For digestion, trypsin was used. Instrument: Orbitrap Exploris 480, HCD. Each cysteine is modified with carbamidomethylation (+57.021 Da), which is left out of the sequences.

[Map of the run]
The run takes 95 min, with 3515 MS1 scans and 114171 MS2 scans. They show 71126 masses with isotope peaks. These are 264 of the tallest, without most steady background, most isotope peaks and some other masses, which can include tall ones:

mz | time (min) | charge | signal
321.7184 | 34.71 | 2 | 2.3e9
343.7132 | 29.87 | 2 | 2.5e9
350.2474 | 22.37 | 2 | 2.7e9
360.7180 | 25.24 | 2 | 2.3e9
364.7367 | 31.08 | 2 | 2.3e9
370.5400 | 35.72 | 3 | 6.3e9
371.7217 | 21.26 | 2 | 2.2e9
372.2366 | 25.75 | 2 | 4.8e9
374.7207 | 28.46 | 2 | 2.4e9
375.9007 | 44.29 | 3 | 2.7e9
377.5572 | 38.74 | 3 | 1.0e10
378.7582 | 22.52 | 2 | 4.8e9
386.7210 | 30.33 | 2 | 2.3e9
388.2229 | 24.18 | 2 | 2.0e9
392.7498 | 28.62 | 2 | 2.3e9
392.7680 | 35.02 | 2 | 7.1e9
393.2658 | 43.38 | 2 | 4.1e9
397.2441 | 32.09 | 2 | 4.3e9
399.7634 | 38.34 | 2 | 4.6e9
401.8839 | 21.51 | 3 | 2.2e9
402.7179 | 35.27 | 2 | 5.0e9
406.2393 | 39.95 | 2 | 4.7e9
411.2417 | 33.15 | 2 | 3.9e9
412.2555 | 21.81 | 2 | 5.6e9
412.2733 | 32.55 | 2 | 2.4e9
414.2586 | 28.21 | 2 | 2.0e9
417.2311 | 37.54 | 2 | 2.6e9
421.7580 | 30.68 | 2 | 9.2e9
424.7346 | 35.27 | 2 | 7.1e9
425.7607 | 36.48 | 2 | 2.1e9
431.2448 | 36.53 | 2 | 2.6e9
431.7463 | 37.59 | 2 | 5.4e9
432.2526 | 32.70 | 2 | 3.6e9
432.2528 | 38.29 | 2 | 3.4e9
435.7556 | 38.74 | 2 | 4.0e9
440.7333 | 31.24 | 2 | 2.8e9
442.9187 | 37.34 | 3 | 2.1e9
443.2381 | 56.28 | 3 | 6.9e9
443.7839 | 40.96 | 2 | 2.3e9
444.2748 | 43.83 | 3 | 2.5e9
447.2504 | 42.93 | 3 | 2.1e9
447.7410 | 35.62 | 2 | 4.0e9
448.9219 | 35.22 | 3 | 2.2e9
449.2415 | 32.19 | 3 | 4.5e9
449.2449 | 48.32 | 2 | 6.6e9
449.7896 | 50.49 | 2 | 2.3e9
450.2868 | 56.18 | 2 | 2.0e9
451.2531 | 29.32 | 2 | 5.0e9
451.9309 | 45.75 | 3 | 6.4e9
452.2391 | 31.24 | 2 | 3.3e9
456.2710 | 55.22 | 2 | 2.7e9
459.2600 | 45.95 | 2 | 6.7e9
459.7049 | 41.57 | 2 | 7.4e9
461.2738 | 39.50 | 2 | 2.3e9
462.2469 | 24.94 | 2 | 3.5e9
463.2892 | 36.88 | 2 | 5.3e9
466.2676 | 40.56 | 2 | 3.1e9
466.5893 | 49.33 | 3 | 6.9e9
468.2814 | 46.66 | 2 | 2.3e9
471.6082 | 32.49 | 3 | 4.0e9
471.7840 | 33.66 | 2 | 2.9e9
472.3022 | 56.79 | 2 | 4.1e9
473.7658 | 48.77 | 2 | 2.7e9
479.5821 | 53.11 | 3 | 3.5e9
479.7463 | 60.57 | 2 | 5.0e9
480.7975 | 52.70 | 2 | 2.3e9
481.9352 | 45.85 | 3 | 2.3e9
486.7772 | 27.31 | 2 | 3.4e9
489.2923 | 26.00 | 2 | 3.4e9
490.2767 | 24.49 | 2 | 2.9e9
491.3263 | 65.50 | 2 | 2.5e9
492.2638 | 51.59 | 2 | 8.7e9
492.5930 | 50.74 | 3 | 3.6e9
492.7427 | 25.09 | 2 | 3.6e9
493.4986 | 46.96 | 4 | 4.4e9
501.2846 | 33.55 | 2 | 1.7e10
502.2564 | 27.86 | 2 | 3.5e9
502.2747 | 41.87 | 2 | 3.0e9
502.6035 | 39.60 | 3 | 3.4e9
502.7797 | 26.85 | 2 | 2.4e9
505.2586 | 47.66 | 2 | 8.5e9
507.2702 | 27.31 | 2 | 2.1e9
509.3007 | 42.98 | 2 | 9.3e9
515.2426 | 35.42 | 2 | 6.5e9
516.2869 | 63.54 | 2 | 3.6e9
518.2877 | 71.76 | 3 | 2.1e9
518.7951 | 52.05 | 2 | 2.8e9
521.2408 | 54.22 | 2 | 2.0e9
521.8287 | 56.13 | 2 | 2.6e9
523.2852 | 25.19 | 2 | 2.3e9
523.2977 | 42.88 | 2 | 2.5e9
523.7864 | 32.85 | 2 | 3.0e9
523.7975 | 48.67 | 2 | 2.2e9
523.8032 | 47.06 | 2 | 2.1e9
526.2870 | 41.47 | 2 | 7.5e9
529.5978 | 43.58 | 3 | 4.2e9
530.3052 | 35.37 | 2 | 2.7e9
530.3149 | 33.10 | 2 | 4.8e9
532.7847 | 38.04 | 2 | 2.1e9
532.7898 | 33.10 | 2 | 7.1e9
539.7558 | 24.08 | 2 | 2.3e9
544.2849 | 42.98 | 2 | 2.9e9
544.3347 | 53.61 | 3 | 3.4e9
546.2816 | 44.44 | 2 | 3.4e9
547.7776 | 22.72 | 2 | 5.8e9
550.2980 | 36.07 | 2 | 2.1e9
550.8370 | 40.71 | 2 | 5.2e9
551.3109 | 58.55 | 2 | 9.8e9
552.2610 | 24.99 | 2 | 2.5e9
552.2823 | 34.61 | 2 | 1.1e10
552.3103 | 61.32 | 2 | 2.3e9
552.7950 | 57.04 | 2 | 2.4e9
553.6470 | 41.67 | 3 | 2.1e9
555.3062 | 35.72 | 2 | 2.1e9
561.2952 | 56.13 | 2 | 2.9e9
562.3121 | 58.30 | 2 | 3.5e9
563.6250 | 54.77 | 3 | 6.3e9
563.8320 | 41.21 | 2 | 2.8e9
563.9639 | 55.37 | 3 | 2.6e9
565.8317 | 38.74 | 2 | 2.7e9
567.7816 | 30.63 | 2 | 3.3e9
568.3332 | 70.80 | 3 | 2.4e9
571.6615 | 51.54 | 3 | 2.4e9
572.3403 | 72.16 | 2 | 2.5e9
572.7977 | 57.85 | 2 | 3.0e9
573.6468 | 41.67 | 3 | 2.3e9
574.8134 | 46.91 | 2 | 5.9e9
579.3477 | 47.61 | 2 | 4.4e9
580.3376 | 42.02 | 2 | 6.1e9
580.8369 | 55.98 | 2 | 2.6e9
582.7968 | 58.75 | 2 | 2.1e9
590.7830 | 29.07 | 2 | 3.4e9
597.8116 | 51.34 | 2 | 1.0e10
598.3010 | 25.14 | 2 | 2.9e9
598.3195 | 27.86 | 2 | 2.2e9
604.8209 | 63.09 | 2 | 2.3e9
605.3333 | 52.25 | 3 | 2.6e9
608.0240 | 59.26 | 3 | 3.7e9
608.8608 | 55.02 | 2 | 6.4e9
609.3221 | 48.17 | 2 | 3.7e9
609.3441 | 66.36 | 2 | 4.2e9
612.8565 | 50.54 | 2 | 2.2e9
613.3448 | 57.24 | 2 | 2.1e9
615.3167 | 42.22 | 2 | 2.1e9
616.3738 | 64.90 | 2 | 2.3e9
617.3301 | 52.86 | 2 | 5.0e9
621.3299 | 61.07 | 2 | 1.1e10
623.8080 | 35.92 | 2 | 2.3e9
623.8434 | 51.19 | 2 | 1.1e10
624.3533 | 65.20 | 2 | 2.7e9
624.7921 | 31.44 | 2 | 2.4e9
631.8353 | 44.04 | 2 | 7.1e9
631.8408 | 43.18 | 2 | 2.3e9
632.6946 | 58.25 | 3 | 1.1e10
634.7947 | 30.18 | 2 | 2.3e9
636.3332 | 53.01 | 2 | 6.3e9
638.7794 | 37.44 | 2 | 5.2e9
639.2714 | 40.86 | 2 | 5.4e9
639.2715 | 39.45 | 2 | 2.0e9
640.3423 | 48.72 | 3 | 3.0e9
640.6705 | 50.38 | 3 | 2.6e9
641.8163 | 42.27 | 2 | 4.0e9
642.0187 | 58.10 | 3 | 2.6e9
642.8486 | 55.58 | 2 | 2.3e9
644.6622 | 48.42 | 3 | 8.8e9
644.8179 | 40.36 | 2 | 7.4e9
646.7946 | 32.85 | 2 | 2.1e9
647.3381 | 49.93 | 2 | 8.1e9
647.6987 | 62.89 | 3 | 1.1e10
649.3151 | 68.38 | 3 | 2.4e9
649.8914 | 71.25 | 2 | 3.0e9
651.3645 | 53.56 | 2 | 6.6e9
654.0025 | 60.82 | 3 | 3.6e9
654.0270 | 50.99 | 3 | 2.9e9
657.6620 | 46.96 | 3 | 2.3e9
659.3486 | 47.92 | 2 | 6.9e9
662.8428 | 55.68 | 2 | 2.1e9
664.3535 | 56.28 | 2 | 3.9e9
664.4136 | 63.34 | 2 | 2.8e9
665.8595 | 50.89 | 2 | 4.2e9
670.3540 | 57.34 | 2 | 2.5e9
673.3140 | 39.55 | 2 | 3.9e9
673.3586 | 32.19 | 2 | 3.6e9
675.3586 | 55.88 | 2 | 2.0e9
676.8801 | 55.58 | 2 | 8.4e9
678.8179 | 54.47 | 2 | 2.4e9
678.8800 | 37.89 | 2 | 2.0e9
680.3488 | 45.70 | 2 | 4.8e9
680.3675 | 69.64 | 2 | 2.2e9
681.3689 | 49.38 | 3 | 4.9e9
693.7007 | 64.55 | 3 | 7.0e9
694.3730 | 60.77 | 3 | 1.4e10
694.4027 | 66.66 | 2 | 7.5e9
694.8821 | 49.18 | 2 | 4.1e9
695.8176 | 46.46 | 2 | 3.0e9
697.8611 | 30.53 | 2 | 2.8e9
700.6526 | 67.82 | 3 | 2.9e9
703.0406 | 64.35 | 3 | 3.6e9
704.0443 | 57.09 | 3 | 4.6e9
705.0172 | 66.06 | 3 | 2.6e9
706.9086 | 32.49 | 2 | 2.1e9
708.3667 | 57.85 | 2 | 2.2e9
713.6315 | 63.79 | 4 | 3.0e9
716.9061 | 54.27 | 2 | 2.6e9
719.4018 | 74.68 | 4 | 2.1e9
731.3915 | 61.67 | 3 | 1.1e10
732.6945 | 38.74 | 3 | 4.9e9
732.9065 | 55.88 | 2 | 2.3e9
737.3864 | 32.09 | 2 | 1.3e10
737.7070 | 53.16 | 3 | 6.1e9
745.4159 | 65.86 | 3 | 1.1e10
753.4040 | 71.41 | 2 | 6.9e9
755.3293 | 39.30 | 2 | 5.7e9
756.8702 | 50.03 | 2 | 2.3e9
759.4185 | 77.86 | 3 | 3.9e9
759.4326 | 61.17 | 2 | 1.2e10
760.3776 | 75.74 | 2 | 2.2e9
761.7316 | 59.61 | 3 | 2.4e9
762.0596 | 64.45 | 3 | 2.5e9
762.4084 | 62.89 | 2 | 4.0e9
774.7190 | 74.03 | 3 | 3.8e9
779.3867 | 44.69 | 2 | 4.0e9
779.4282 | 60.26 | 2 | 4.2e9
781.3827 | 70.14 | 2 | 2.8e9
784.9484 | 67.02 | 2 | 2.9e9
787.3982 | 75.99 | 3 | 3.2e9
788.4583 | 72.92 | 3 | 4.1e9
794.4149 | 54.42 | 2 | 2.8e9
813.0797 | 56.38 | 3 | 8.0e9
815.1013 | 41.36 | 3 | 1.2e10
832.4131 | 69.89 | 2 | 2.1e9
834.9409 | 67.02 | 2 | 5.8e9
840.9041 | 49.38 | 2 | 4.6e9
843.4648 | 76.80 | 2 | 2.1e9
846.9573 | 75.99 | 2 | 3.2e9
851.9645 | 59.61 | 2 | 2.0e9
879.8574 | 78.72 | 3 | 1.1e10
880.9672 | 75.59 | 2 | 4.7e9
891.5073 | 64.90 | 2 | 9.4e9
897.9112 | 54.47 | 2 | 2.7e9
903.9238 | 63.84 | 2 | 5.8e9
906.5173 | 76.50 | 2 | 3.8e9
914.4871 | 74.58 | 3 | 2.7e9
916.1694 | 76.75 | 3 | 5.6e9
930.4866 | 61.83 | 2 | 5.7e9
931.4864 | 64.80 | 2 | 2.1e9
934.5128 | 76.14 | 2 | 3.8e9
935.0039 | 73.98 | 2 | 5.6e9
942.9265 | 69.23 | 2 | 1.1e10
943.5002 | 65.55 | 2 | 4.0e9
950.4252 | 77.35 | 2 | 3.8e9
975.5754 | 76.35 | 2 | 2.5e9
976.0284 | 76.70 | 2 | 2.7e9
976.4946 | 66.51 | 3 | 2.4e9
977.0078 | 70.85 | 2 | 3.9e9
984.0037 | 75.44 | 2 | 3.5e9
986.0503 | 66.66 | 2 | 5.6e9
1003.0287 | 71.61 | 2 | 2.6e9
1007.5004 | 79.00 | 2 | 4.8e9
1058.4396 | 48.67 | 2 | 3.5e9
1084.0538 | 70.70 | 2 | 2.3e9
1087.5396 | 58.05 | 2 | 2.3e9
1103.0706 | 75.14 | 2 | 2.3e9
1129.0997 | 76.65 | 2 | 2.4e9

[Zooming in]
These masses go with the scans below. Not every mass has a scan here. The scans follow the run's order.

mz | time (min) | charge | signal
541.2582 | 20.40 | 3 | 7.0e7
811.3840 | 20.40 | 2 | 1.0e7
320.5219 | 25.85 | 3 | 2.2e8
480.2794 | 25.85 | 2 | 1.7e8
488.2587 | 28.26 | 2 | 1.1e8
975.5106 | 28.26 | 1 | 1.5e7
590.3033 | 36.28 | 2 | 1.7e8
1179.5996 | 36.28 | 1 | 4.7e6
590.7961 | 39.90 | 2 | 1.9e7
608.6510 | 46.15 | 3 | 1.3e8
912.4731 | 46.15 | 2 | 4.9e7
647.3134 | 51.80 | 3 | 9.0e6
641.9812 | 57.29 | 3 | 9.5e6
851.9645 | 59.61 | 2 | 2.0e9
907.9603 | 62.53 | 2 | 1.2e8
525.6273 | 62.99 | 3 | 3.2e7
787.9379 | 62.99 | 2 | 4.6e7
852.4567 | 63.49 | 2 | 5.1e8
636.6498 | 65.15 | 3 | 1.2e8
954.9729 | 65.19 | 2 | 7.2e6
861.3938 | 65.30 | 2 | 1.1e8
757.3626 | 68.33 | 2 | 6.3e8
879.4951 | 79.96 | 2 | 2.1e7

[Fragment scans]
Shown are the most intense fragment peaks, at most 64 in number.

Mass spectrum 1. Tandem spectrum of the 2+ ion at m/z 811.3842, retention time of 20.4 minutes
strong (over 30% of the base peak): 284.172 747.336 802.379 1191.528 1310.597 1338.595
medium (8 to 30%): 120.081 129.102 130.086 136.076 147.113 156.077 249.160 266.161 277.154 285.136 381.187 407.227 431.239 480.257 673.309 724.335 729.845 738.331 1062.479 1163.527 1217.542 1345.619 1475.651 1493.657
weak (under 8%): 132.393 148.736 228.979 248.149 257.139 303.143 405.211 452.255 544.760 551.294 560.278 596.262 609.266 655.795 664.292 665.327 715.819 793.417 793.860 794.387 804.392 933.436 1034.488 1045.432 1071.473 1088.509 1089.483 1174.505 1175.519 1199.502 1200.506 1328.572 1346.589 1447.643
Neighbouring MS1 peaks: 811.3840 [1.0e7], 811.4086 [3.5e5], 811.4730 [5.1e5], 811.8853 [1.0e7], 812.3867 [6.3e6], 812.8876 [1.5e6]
Best candidate: YLQENREEEFHK (0.99)
Assignments: b10 1338.595, b9 1191.528, prec-H2O++ 802.379, y2 284.172, a10 1310.597, a2 249.160, b11++ 738.331, Imm-Y 136.076, y2-H2O 266.161, b8 1062.479, Imm-F 120.081, y1 147.113, y3 431.239, y1-H2O 129.102, b11 1475.651, y10 1345.619, int FH 285.136, y10++ 673.309, y11++ 729.845, a9 1163.527, y9 1217.542, b2 277.154, y1-NH3 130.086, b7 933.436, y8 1088.509, y4 560.278, y10-NH3 1328.572, b9++ 596.262, int FH-CO 257.139, y9-NH3 1200.506, b3 405.211, y10-H2O++ 664.292, a8 1034.488, y8++ 544.760, y8-NH3 1071.473, b9-NH3 1174.505, b6 804.392

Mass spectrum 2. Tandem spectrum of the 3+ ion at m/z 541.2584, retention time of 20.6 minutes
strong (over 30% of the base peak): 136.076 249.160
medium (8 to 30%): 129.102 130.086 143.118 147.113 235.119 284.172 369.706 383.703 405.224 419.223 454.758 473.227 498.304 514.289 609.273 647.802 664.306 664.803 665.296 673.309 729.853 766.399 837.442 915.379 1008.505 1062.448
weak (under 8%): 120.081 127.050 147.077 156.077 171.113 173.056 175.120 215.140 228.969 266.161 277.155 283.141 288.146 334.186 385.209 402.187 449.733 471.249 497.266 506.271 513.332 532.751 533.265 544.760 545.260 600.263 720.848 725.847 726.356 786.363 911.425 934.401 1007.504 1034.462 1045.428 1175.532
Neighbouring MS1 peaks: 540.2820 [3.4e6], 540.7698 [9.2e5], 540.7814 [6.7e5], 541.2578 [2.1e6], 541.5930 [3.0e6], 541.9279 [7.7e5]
Same neutral mass as scan 1, at another charge and at about the same time. Recurring here: scan 1's b2, y1, y2, y8++, y10++ and y11++.
Best candidate: YLQENREEEFHK (0.99)
Assignments: Imm-Y 136.076, a2 249.160, y1-H2O 129.102, y10++ 673.309, y1 147.113, y10-NH3++ 664.803, y11++ 729.853, y10-H2O++ 664.306, y1-NH3 130.086, y2 284.172, Imm-F 120.081, y2-H2O 266.161, b2 277.155, y8++ iso1 545.260, y11-H2O++ 720.848, y8++ 544.760

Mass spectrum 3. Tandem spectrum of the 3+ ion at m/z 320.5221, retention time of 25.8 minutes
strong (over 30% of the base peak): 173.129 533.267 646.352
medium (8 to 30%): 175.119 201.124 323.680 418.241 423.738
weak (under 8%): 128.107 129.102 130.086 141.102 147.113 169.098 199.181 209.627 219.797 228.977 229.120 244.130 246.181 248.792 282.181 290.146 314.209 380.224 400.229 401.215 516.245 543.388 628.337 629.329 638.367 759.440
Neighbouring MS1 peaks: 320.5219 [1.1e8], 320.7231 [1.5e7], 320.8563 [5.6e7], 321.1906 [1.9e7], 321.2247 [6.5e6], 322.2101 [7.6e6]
Best candidate: ISILDKS(+27.99)R (0.90)
Assignments: a2 173.129, y5 646.352, y4 533.267, b2 201.124, y3 418.241, y5++ 323.680, y1 175.119, y7++ 423.738, y2 290.146, y6++ 380.224, y4-NH3 516.245, y5-NH3 629.329, y5-H2O 628.337, b3 314.209, int DK 244.130, y6 759.440, y3-H2O 400.229, y3++ 209.627, y3-NH3 401.215, int LD 229.120

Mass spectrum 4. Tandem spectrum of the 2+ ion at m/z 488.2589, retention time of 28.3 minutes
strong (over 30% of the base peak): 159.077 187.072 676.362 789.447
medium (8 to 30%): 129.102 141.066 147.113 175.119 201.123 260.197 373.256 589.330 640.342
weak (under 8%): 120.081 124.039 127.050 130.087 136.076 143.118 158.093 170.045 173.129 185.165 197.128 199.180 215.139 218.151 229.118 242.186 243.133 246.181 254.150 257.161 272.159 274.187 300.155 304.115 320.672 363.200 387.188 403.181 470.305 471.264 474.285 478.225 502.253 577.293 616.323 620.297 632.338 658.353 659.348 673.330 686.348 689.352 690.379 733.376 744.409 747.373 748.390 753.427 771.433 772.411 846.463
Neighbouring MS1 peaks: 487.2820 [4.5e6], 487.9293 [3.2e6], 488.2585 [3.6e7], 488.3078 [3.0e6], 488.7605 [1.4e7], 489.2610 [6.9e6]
Best candidate: GEISTDVVR (0.95)
Assignments: y6 676.362, y7 789.447, b2 187.072, a2 159.077, y5 589.330, y1 175.119, y3 373.256, int IS 201.123, y2-NH3 257.161, y2 274.187, int IS-CO 173.129, int EI-CO 215.139, y6-H2O 658.353, int STDV 403.181, b3 300.155, int EI 243.133, int STD 304.115, y1-NH3 158.093, y7-H2O 771.433, a3 272.159, b4 387.188

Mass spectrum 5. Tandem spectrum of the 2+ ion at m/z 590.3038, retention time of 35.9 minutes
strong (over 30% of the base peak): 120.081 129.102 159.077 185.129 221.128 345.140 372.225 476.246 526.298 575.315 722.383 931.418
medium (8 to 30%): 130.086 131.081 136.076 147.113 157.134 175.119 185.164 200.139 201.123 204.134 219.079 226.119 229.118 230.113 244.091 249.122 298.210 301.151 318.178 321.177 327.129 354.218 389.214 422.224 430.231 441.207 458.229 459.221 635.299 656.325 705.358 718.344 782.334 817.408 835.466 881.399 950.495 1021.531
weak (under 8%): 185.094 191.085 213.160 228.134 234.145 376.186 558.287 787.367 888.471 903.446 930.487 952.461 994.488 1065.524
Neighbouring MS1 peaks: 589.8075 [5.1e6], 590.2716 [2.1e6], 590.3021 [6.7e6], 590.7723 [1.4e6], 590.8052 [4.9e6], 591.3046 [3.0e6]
Best candidate: TGADIFVSANGK (0.99)
Assignments: b2 159.077, y7 722.383, b4 345.140, y5 476.246, Imm-F 120.081, y6 575.315, y1-H2O 129.102, y2 204.134, b3 230.113, y3 318.178, a2 131.081, y1 147.113, y9 950.495, y4 389.214, a5 430.231, int DI-CO 201.123, y8 835.466, y3-NH3 301.151, int GAD 244.091, b5 458.229, y1-NH3 130.086, y5-NH3 459.221, y7-NH3 705.358, b4-H2O 327.129, int DI 229.118, y10 1021.531, y6-NH3 558.287, int DIF 376.186

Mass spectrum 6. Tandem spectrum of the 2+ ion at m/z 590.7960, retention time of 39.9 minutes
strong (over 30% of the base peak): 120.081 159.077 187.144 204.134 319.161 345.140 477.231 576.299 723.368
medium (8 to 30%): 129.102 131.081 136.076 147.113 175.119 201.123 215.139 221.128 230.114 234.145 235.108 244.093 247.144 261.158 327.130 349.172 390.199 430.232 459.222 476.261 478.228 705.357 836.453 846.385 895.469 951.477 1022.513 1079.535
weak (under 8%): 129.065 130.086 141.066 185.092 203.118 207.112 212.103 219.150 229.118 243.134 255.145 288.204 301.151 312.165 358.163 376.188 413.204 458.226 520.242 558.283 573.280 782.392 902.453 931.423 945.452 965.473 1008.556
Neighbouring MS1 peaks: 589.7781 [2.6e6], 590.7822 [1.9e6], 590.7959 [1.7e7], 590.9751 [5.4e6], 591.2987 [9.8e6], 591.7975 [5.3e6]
Against scan 5, this peptide measures about 0.98 Da heavier. Recurring here: scan 5's b2, b3, b4, b5, y1 and y2. Shifted by that mass: scan 5's y3 to 319.161, y4 to 390.199, y5 to 477.231, y6 to 576.299, y7 to 723.368.
Best candidate: TGADIFVSAN(+0.98)GK (0.99)
Assignments: b2 159.077, b4 345.140, y7 723.368, y5 477.231, y3 319.161, y2 204.134, y6 576.299, Imm-F 120.081, b3 230.114, a2 131.081, y1-H2O 129.102, y4 390.199, y9 951.477, int GAD 244.093, y8 836.453, y1 147.113, a5 430.232, int DI-CO 201.123, y5-H2O 459.222, b4-H2O 327.130, y7-H2O 705.357, int IF 261.158, y10 1022.513, int FV 247.144, y11 1079.535, int DI 229.118, b5 458.226, b3-H2O 212.103, int DIF 376.188, y3-H2O 301.151, y1-NH3 130.086, int FV-CO 219.150, int GA 129.065, y6-H2O 558.283, b2-H2O 141.066

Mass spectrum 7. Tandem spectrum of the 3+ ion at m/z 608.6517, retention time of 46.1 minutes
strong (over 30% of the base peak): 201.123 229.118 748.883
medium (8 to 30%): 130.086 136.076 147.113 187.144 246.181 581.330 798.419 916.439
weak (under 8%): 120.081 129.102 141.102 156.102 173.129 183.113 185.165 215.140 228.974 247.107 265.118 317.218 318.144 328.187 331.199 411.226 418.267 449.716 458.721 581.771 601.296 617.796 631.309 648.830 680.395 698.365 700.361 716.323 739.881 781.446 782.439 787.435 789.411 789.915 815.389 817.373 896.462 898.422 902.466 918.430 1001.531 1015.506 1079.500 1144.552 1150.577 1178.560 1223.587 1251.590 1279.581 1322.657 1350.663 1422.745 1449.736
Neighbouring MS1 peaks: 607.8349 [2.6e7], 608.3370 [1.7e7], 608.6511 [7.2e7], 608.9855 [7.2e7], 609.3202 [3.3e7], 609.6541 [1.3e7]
Best candidate: DLVTVREDDTVYTAVK (0.99)
Assignments: a2 201.123, b2 229.118, y13++ 748.883, y14++ 798.419, Imm-Y 136.076, y1 147.113, y2 246.181, y1-NH3 130.086, y5 581.330, y1-H2O 129.102, y3 317.218, y4 418.267, int YT-H2O 247.107, y12++ 698.365, y14-H2O++ iso1 789.915, y14-H2O++ 789.411, y13-H2O++ 739.881, b3 328.187, y7 781.446, b10 1144.552, int YT 265.118, y11++ 648.830, b4-H2O 411.226, y8 896.462, y6 680.395

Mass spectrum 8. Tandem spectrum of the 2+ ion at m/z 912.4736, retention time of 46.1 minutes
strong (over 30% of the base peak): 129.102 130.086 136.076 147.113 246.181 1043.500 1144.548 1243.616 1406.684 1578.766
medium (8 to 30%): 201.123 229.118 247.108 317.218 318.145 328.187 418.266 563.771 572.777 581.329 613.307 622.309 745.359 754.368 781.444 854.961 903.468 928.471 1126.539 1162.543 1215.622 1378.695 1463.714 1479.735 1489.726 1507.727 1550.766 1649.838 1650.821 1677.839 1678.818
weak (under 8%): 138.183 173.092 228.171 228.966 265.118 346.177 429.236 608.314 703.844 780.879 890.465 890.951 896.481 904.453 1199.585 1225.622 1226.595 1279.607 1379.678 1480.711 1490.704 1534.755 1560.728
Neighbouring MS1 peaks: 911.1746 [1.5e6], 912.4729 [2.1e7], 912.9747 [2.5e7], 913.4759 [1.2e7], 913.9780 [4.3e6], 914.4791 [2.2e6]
The same neutral mass as scan 7, in a different charge state and at about the same time. Recurring here: scan 7's b10, y1, y2, y3, y4, y5, y7 and y8.
Best candidate: DLVTVREDDTVYTAVK (0.99)
Assignments: b11 1243.616, Imm-Y 136.076, y1 147.113, b10 1144.548, y2 246.181, b14 1578.766, b9 1043.500, y1-H2O 129.102, y1-NH3 130.086, b12 1406.684, y3 317.218, y4 418.266, b15 1677.839, b10++ 572.777, b2 229.118, y5 581.329, a2 201.123, int YT-H2O 247.108, b13 1507.727, b11-H2O++ 613.307, y15++ 854.961, b13-H2O++ 745.359, a15 1649.838, b8 928.471, a11 1215.622, prec-H2O++ 903.468, b10-H2O 1126.539, a14 1550.766, b13++ 754.368, b10-H2O++ 563.771, y12-NH3 1378.695, y7 781.444, b11++ 622.309, b3 328.187, b13-H2O 1489.726, y13-NH3 1479.735, int YT 265.118, int TA 173.092, b14-H2O++ 780.879, y2-H2O 228.171, b13-NH3 1490.704, b4 429.236, y8 896.481, b12++ 703.844, b11-NH3 1226.595, y11-NH3 1279.607

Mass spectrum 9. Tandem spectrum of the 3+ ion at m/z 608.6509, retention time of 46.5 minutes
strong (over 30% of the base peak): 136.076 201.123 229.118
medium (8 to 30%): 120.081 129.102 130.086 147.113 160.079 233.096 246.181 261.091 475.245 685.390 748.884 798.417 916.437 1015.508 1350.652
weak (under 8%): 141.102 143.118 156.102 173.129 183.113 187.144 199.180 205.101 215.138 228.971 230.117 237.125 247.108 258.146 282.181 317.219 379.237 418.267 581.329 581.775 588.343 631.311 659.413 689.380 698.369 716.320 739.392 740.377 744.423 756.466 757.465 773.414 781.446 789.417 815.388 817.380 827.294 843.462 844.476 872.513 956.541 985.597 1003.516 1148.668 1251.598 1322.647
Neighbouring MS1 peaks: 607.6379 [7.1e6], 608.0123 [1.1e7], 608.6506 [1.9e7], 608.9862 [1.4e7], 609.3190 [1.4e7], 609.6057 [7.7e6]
Same neutral mass as scan 8, in a different charge state and at about the same time. The peaks in common include that scan's b2, y1, y2, y3, y4, y5 and y7.
Best candidate: DLVTVREDDTVYTAVK (0.99)
Assignments: a2 201.123, Imm-Y 136.076, b2 229.118, y14++ 798.417, y13++ 748.884, y1-H2O 129.102, y1 147.113, y1-NH3 130.086, y2 246.181, y5 581.329, y3 317.219, y4 418.267, y7 781.446, y13-NH3++ 740.377, y14-H2O++ 789.417

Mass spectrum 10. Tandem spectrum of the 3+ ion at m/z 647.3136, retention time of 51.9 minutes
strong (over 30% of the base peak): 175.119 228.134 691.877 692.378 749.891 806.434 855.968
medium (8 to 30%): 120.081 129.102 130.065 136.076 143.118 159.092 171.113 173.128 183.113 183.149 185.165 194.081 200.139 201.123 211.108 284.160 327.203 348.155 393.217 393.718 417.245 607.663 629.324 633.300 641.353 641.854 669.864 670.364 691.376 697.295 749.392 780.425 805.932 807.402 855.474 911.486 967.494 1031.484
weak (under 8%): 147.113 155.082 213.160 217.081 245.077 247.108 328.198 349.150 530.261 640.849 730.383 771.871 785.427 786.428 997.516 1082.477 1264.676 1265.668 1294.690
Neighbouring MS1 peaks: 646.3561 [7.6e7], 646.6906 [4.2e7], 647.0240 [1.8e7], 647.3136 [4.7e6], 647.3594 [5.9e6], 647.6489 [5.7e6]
Best candidate: GVM(+15.99)REDIVDLVPDYM(+15.99)R (0.60)
Assignments: y1 175.119, Imm-Y 136.076, y5-CH4SO 633.300, y5 697.295, b9 1031.484, a2 129.102, y5++ 349.150

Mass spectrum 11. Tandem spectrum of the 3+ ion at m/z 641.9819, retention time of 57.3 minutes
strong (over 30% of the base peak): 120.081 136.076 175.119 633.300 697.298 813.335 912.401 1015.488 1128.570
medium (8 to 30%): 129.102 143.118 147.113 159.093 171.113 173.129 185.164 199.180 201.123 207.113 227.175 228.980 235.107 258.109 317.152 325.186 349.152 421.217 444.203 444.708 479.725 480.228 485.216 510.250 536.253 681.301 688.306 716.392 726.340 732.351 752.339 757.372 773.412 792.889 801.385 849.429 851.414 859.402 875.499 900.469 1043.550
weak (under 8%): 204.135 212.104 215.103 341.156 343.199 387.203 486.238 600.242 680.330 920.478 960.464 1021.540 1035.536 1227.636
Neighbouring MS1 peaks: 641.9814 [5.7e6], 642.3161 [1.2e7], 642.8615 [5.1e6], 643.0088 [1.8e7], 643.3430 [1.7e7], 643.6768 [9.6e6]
Best candidate: GVMREDIVDLVPDYM(+15.99)R (0.99)
Assignments: b9 1015.488, y5-CH4SO 633.300, y5 697.298, Imm-Y 136.076, b10 1128.570, y1 175.119, a2 129.102, y5++ 349.152, b7 801.385, b6 688.306, y3-CH4SO 421.217, y3 485.216, b14-H2O++ 792.889, y5-CH4SO++ 317.152, b8 900.469, y4 600.242, b11 1227.636

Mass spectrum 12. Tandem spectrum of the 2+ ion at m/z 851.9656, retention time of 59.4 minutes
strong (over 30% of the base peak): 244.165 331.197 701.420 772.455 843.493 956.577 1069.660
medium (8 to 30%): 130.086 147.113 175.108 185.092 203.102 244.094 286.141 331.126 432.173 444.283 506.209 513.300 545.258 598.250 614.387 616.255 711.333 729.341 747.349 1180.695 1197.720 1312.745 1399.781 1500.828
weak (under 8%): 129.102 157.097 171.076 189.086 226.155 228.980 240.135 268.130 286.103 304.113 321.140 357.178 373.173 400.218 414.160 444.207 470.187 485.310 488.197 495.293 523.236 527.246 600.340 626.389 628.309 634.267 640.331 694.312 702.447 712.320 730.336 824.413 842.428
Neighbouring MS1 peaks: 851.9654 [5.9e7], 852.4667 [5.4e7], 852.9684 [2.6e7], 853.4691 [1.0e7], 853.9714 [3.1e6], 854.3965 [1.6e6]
Best candidate: TTTSDQLLAASGIISPK (0.99)
Assignments: y10 956.577, y9 843.493, y3 331.197, y8 772.455, y11 1069.660, y2 244.165, y7 701.420, b2-H2O 185.092, b2 203.102, b3-H2O 286.141, y4 444.283, y12 1197.720, y13 1312.745, y14 1399.781, y6 614.387, a2 175.108, int TSDQ 432.173, b7-H2O 729.341, y1-NH3 130.086, b7 747.349, int DQ 244.094, b6-H2O 616.255, int SDQ 331.126, y1 147.113, y12-NH3 1180.695, y15 1500.828, b5 506.209, b5-H2O 488.197, b4-H2O 373.173, int TSD 304.113, b6 634.267, int TSD-H2O 286.103, int TS-H2O 171.076, y2-H2O 226.155, int SDQL 444.207, b8-H2O 842.428, int DQL 357.178, y1-H2O 129.102, int TS 189.086

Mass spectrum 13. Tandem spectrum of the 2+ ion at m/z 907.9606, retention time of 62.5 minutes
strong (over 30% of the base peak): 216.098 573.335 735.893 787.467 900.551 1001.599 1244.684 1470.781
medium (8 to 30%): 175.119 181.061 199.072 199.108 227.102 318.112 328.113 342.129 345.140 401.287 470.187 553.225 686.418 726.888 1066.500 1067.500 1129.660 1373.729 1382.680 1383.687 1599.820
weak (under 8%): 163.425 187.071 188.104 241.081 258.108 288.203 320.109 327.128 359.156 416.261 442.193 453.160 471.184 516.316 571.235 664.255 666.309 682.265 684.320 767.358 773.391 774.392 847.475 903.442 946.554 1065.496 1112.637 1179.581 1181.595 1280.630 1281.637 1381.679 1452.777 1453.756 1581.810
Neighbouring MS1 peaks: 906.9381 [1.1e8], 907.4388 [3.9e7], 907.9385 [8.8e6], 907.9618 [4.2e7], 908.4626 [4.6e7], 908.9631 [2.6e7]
Best candidate: no confident match

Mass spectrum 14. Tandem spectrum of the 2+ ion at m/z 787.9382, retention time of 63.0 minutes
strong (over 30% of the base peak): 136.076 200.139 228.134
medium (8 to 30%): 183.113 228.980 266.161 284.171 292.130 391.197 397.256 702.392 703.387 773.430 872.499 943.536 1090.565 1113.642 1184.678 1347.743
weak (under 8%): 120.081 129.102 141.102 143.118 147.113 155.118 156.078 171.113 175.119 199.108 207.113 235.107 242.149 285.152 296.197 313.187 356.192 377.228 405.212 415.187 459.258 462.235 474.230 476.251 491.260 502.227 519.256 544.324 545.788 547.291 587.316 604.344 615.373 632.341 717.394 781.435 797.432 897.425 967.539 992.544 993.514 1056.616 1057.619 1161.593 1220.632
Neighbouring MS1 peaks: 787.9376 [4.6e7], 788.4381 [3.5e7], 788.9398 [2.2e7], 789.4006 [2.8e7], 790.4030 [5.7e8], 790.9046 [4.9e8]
Best candidate: NIYAGLAVASAFIHK (0.99)
Assignments: a2 200.139, b2 228.134, Imm-Y 136.076, y11 1113.642, y9 943.536, y2 284.171, y7 773.430, y12 1184.678, b3 391.197, y8 872.499, y13 1347.743, y6 702.392, y2-H2O 266.161, int YAG 292.130, y3 397.256, y4 544.324, int GL 171.113, b5 519.256, y10 iso1 1057.619, Imm-F 120.081, y10 1056.616, y1-H2O 129.102, int GL-CO 143.118, y1 147.113, int YA 235.107, int YA-CO 207.113, int AGL 242.149, int AGLA 313.187, b5-NH3 502.227, b4 462.235, a5 491.260, b6 632.341, b12-NH3 1161.593, a6 604.344, int IYAG 405.212

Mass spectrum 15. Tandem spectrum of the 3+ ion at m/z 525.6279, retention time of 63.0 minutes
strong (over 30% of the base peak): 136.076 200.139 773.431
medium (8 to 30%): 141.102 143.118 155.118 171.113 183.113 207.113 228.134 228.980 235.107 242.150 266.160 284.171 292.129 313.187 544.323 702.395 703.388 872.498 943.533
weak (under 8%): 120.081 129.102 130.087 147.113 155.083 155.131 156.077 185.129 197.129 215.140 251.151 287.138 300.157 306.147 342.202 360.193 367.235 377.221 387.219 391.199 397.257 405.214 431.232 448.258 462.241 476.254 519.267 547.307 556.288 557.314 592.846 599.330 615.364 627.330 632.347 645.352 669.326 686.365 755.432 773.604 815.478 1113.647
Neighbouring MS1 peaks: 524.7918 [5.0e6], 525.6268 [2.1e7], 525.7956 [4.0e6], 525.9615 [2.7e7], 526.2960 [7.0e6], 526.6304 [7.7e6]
Same neutral mass as scan 14, in a different charge state and at about the same time. Recurring here: that scan's y2, y3, y4, y6, y7, y8, y9 and y11.
Best candidate: NIYAGLAVASAFIHK (0.99)
Assignments: a2 200.139, y7 773.431, Imm-Y 136.076, int YAG 292.129, y2 284.171, y9 943.533, y6 702.395, int YA-CO 207.113, y8 872.498, int AGL 242.150, b2 228.134, int YA 235.107, int GL-CO 143.118, y2-H2O 266.160, b7 703.388, int AGLA 313.187, int GL 171.113, y4 544.323, y3 397.257, y5 615.364, Imm-F 120.081, y11 1113.647, y1 147.113, y1-H2O 129.102, b3 391.199, y7++ 387.219, int IH 251.151, int SAF 306.147, y1-NH3 130.087, int LA 185.129, b6 632.347, y7-H2O 755.432, b4 462.241, int IYAG 405.214, y12++ 592.846

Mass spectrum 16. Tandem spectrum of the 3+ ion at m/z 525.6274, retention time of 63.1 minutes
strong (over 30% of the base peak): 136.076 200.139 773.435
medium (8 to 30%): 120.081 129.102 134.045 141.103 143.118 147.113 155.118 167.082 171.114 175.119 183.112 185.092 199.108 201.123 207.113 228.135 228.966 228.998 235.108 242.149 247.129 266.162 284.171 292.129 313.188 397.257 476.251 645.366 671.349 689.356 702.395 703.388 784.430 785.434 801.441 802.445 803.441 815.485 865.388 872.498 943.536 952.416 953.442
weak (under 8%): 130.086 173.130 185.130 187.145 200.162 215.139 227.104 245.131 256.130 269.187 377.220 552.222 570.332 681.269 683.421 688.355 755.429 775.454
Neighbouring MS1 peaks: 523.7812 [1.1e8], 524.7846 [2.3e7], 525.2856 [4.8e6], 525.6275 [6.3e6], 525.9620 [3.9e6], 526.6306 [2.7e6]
Same neutral mass as scan 14, in a different charge state and at about the same time. The peaks in common include scan 14's b2, y1, y2, y3, y6, y7, y8 and y9.
Best candidate: NIYAGLAVASAFIHK (0.99)
Assignments: a2 200.139, y7 773.435, Imm-Y 136.076, int YAG 292.129, int YA-CO 207.113, y1-H2O 129.102, y2 284.171, Imm-F 120.081, int GL-CO 143.118, y8 872.498, y9 943.536, int AGL 242.149, y6 702.395, b8 802.445, b2 228.135, int YA 235.108, y1 147.113, y2-H2O 266.162, y3 397.257, b7 703.388, int AGLA 313.188, int GL 171.114, b8-H2O 784.430, y1-NH3 130.086, y7-H2O 755.429, int LA 185.130

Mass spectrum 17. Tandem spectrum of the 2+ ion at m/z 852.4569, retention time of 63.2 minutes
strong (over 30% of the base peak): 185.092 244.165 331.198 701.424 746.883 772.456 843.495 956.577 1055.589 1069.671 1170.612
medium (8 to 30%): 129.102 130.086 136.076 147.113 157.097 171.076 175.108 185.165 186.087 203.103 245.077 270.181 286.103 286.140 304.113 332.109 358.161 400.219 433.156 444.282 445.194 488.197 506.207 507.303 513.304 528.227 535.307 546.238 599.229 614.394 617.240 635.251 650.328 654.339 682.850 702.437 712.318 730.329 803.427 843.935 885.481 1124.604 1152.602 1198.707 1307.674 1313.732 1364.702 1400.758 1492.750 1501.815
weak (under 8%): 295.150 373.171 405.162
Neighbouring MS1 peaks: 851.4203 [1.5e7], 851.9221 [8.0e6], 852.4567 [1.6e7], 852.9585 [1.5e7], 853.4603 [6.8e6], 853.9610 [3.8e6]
Compared with scan 12, the neutral mass is about 0.98 Da heavier. Shared peaks include scan 12's y3, y4, y6, y7, y8, y9, y10 and y11. Shifted by that mass: scan 12's b6 to 635.251, y12 to 1198.707, y13 to 1313.732, y14 to 1400.758, y15 to 1501.815.
Best candidate: TTTSDQ(+0.98)LLAASGIISPK (0.99)
Assignments: y9 843.495, y10 956.577, y3 331.198, y8 772.456, y2 244.165, b2-H2O 185.092, y7 701.424, y11 1069.671, b2 203.103, b3-H2O 286.140, y1-NH3 130.086, y4 444.282, a2 175.108, y14 1400.758, y6 614.394, y12 1198.707, y13 1313.732, b6-H2O 617.240, b7-H2O 730.329, y1 147.113, int TSD 304.113, int TSDQ(+0.98) 433.156, y15 1501.815, y1-H2O 129.102, int SDQ(+0.98) 332.109, int TSD-H2O 286.103, int SDQ(+0.98)L 445.194, int DQ(+0.98) 245.077, b5 506.207, int DQ(+0.98)L 358.161, prec-NH3++ 843.935, b6 635.251, b5-H2O 488.197, b4-H2O 373.171, int TTSD 405.162

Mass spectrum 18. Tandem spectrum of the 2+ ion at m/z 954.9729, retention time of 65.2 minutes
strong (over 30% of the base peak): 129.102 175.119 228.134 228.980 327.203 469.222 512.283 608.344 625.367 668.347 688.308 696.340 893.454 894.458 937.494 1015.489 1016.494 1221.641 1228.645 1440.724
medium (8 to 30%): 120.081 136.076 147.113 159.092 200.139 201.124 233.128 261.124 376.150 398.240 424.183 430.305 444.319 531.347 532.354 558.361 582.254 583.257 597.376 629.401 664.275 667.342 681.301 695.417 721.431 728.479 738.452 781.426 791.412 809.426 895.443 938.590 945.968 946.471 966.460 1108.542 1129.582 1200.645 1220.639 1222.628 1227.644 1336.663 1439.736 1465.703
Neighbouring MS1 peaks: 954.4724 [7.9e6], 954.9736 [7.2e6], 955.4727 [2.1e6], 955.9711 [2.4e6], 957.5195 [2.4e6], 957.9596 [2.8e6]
Best candidate: GVMREDIVDLVPDYMR with an M+1 precursor (0.90)
Assignments: y3 469.222, b9 iso1 1016.494, b9 1015.489, y7 iso1 894.458, y1 175.119, y7 893.454, b6 688.308, b11 iso1 1228.645, y10 iso1 1221.641, a2 129.102, Imm-Y 136.076, y5 681.301, b13 1439.736, y5-NH3 664.275, b11 1227.644, prec-NH3++ iso1 946.471, y10 1220.639, prec-NH3++ 945.968, int PDY 376.150

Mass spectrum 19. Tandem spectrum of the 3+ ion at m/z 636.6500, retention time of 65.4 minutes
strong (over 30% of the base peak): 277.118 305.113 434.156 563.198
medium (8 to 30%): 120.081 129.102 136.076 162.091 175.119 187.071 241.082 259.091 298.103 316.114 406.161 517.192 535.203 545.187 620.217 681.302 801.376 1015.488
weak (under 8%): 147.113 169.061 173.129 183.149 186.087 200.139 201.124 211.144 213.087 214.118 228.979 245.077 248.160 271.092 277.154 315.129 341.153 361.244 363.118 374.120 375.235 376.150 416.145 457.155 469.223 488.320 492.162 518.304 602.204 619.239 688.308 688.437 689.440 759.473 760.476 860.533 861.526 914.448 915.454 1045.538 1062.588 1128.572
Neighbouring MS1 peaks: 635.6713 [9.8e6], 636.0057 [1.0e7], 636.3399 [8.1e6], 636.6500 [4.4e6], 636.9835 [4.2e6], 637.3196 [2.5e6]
Relative to scan 11, the neutral mass is about 16.00 Da lighter. Recurring here: scan 11's b6, b9, b10 and y1. Moved by the same mass, divided by the ion's charge: that scan's y3 to 469.223, y5 to 681.302, y5++ to 341.153.
Best candidate: GVMREDIVDLVPDYMR (0.90)
Assignments: y5 681.302, Imm-Y 136.076, b9 1015.488, a2 129.102, y1 175.119, y3 469.223, y5++ 341.153, b6 688.308, b10 1128.572

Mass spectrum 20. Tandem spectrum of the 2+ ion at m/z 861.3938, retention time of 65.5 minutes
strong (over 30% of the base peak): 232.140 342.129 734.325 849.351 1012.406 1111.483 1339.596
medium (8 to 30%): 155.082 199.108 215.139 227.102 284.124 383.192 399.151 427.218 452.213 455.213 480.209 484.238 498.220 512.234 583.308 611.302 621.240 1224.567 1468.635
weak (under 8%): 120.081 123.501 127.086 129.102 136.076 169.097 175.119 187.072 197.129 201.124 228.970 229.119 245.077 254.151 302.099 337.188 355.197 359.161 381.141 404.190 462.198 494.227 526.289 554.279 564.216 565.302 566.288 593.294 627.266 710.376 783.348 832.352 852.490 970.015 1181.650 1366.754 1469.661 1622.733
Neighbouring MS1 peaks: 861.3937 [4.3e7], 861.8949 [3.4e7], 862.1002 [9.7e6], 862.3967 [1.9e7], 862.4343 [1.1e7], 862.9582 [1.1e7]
Best candidate: VGPEDIVYDLGCGDGR (0.99)
Assignments: y10 1111.483, y9 1012.406, y7 734.325, int PED 342.129, y8 849.351, y2 232.140, y12 1339.596, y6 621.240, y11 1224.567, int GPED 399.151, int PE 227.102, b5-H2O 480.209, int GPE 284.124, b5 498.220, int PEDI 455.213, a6 583.308, int PE-CO 199.108, y13 1468.635, b6 611.302, b4 383.192, int GP 155.082, b6-H2O 593.294, Imm-Y 136.076, a2 129.102, y14++ 783.348, int PEDIV 554.279, y1 175.119, y5 564.216, int GP-CO 127.086, a4 355.197, y4 404.190, b7 710.376, int ED 245.077, b3 254.151, int DI 229.119, int DI-CO 201.124

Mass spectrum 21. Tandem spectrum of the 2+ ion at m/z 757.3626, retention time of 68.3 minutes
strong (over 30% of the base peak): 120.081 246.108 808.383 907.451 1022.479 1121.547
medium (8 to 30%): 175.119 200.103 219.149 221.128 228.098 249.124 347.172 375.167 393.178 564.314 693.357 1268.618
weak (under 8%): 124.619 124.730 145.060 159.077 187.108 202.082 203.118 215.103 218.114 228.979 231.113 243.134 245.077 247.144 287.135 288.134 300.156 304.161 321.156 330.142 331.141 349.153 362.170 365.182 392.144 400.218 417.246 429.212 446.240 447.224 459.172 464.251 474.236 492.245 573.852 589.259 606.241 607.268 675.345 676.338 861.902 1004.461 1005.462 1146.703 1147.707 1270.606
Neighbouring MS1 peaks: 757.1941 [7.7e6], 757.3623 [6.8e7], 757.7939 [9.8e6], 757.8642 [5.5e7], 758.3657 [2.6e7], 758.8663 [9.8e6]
Best candidate: SGTFVDVDEFLER (0.99)
Assignments: y8 1022.479, y9 1121.547, Imm-F 120.081, y6 808.383, y7 907.451, b3 246.108, b3-H2O 228.098, y5 693.357, b4-H2O 375.167, y1 175.119, y10 1268.618, int TF-CO 221.128, int FV-CO 219.149, y4 564.314, b4 393.178, int TF 249.124, a4 365.182, a3 218.114, y2 304.161, int FVD 362.170, int FV 247.144, b2 145.060, int TF-H2O 231.113, a5 464.251, y3 417.246, b5-H2O 474.236, y8-NH3 1005.462, int VD 215.103, b6-H2O 589.259, int VD-CO 187.108, b5 492.245, y5-H2O 675.345, y8-H2O 1004.461, y2-NH3 287.135, int DVDE 459.172, int DE 245.077, int LE 243.134, int DEF 392.144, y3-NH3 400.218, int GT 159.077, b6 607.268

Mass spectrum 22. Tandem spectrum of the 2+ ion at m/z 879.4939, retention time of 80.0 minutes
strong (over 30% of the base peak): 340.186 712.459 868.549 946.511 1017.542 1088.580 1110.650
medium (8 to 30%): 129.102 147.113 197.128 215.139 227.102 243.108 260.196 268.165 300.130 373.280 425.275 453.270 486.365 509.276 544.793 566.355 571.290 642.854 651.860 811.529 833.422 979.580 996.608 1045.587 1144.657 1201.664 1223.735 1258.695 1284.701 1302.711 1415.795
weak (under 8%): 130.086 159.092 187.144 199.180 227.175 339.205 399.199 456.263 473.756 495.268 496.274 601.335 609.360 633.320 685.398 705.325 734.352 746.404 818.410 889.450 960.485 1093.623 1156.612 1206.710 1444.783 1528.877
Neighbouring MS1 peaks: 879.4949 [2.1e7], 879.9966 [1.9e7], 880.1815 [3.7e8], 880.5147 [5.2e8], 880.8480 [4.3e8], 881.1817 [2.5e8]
Best candidate: ISIWNVVSILETIRD (0.90)
Assignments: y8 946.511, y9 1045.587, y11 1258.695, y10 1144.657, y12 1444.783, Imm-W 159.092, y6 746.404, y8++ 473.756, y5 633.320
Probable co-eluting peptide: KPVMNYVLAALTLLNQGVPEIIIK (3+), giving y1 147.113, y2 260.196, y3 373.280, b4 456.263, y4 486.365, y6 712.459, y7 811.529, y8 868.549, y9 996.608, y10 1110.650, y11 1223.735

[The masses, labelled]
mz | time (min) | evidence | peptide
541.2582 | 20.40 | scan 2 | YLQENREEEFHK
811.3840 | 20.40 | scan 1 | YLQENREEEFHK
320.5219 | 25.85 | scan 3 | ISILDKS(+27.99)R
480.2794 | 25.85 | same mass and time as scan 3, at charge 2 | ISILDKS(+27.99)R
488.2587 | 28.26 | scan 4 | GEISTDVVR
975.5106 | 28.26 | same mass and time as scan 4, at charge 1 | GEISTDVVR
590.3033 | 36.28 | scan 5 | TGADIFVSANGK
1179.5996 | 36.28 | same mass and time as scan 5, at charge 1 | TGADIFVSANGK
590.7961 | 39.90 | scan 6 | TGADIFVSAN(+0.98)GK
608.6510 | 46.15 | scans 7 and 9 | DLVTVREDDTVYTAVK
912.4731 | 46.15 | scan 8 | DLVTVREDDTVYTAVK
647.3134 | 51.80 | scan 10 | GVM(+15.99)REDIVDLVPDYM(+15.99)R (uncertain)
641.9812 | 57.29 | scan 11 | GVMREDIVDLVPDYM(+15.99)R
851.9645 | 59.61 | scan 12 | TTTSDQLLAASGIISPK
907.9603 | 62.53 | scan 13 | unlabelled
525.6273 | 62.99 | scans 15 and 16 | NIYAGLAVASAFIHK
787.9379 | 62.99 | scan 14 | NIYAGLAVASAFIHK
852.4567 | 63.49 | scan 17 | TTTSDQ(+0.98)LLAASGIISPK
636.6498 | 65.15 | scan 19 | GVMREDIVDLVPDYMR
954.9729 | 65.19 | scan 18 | GVMREDIVDLVPDYMR with an M+1 precursor
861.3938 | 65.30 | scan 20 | VGPEDIVYDLGCGDGR
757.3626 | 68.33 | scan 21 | SGTFVDVDEFLER
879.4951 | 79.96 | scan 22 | ISIWNVVSILETIRD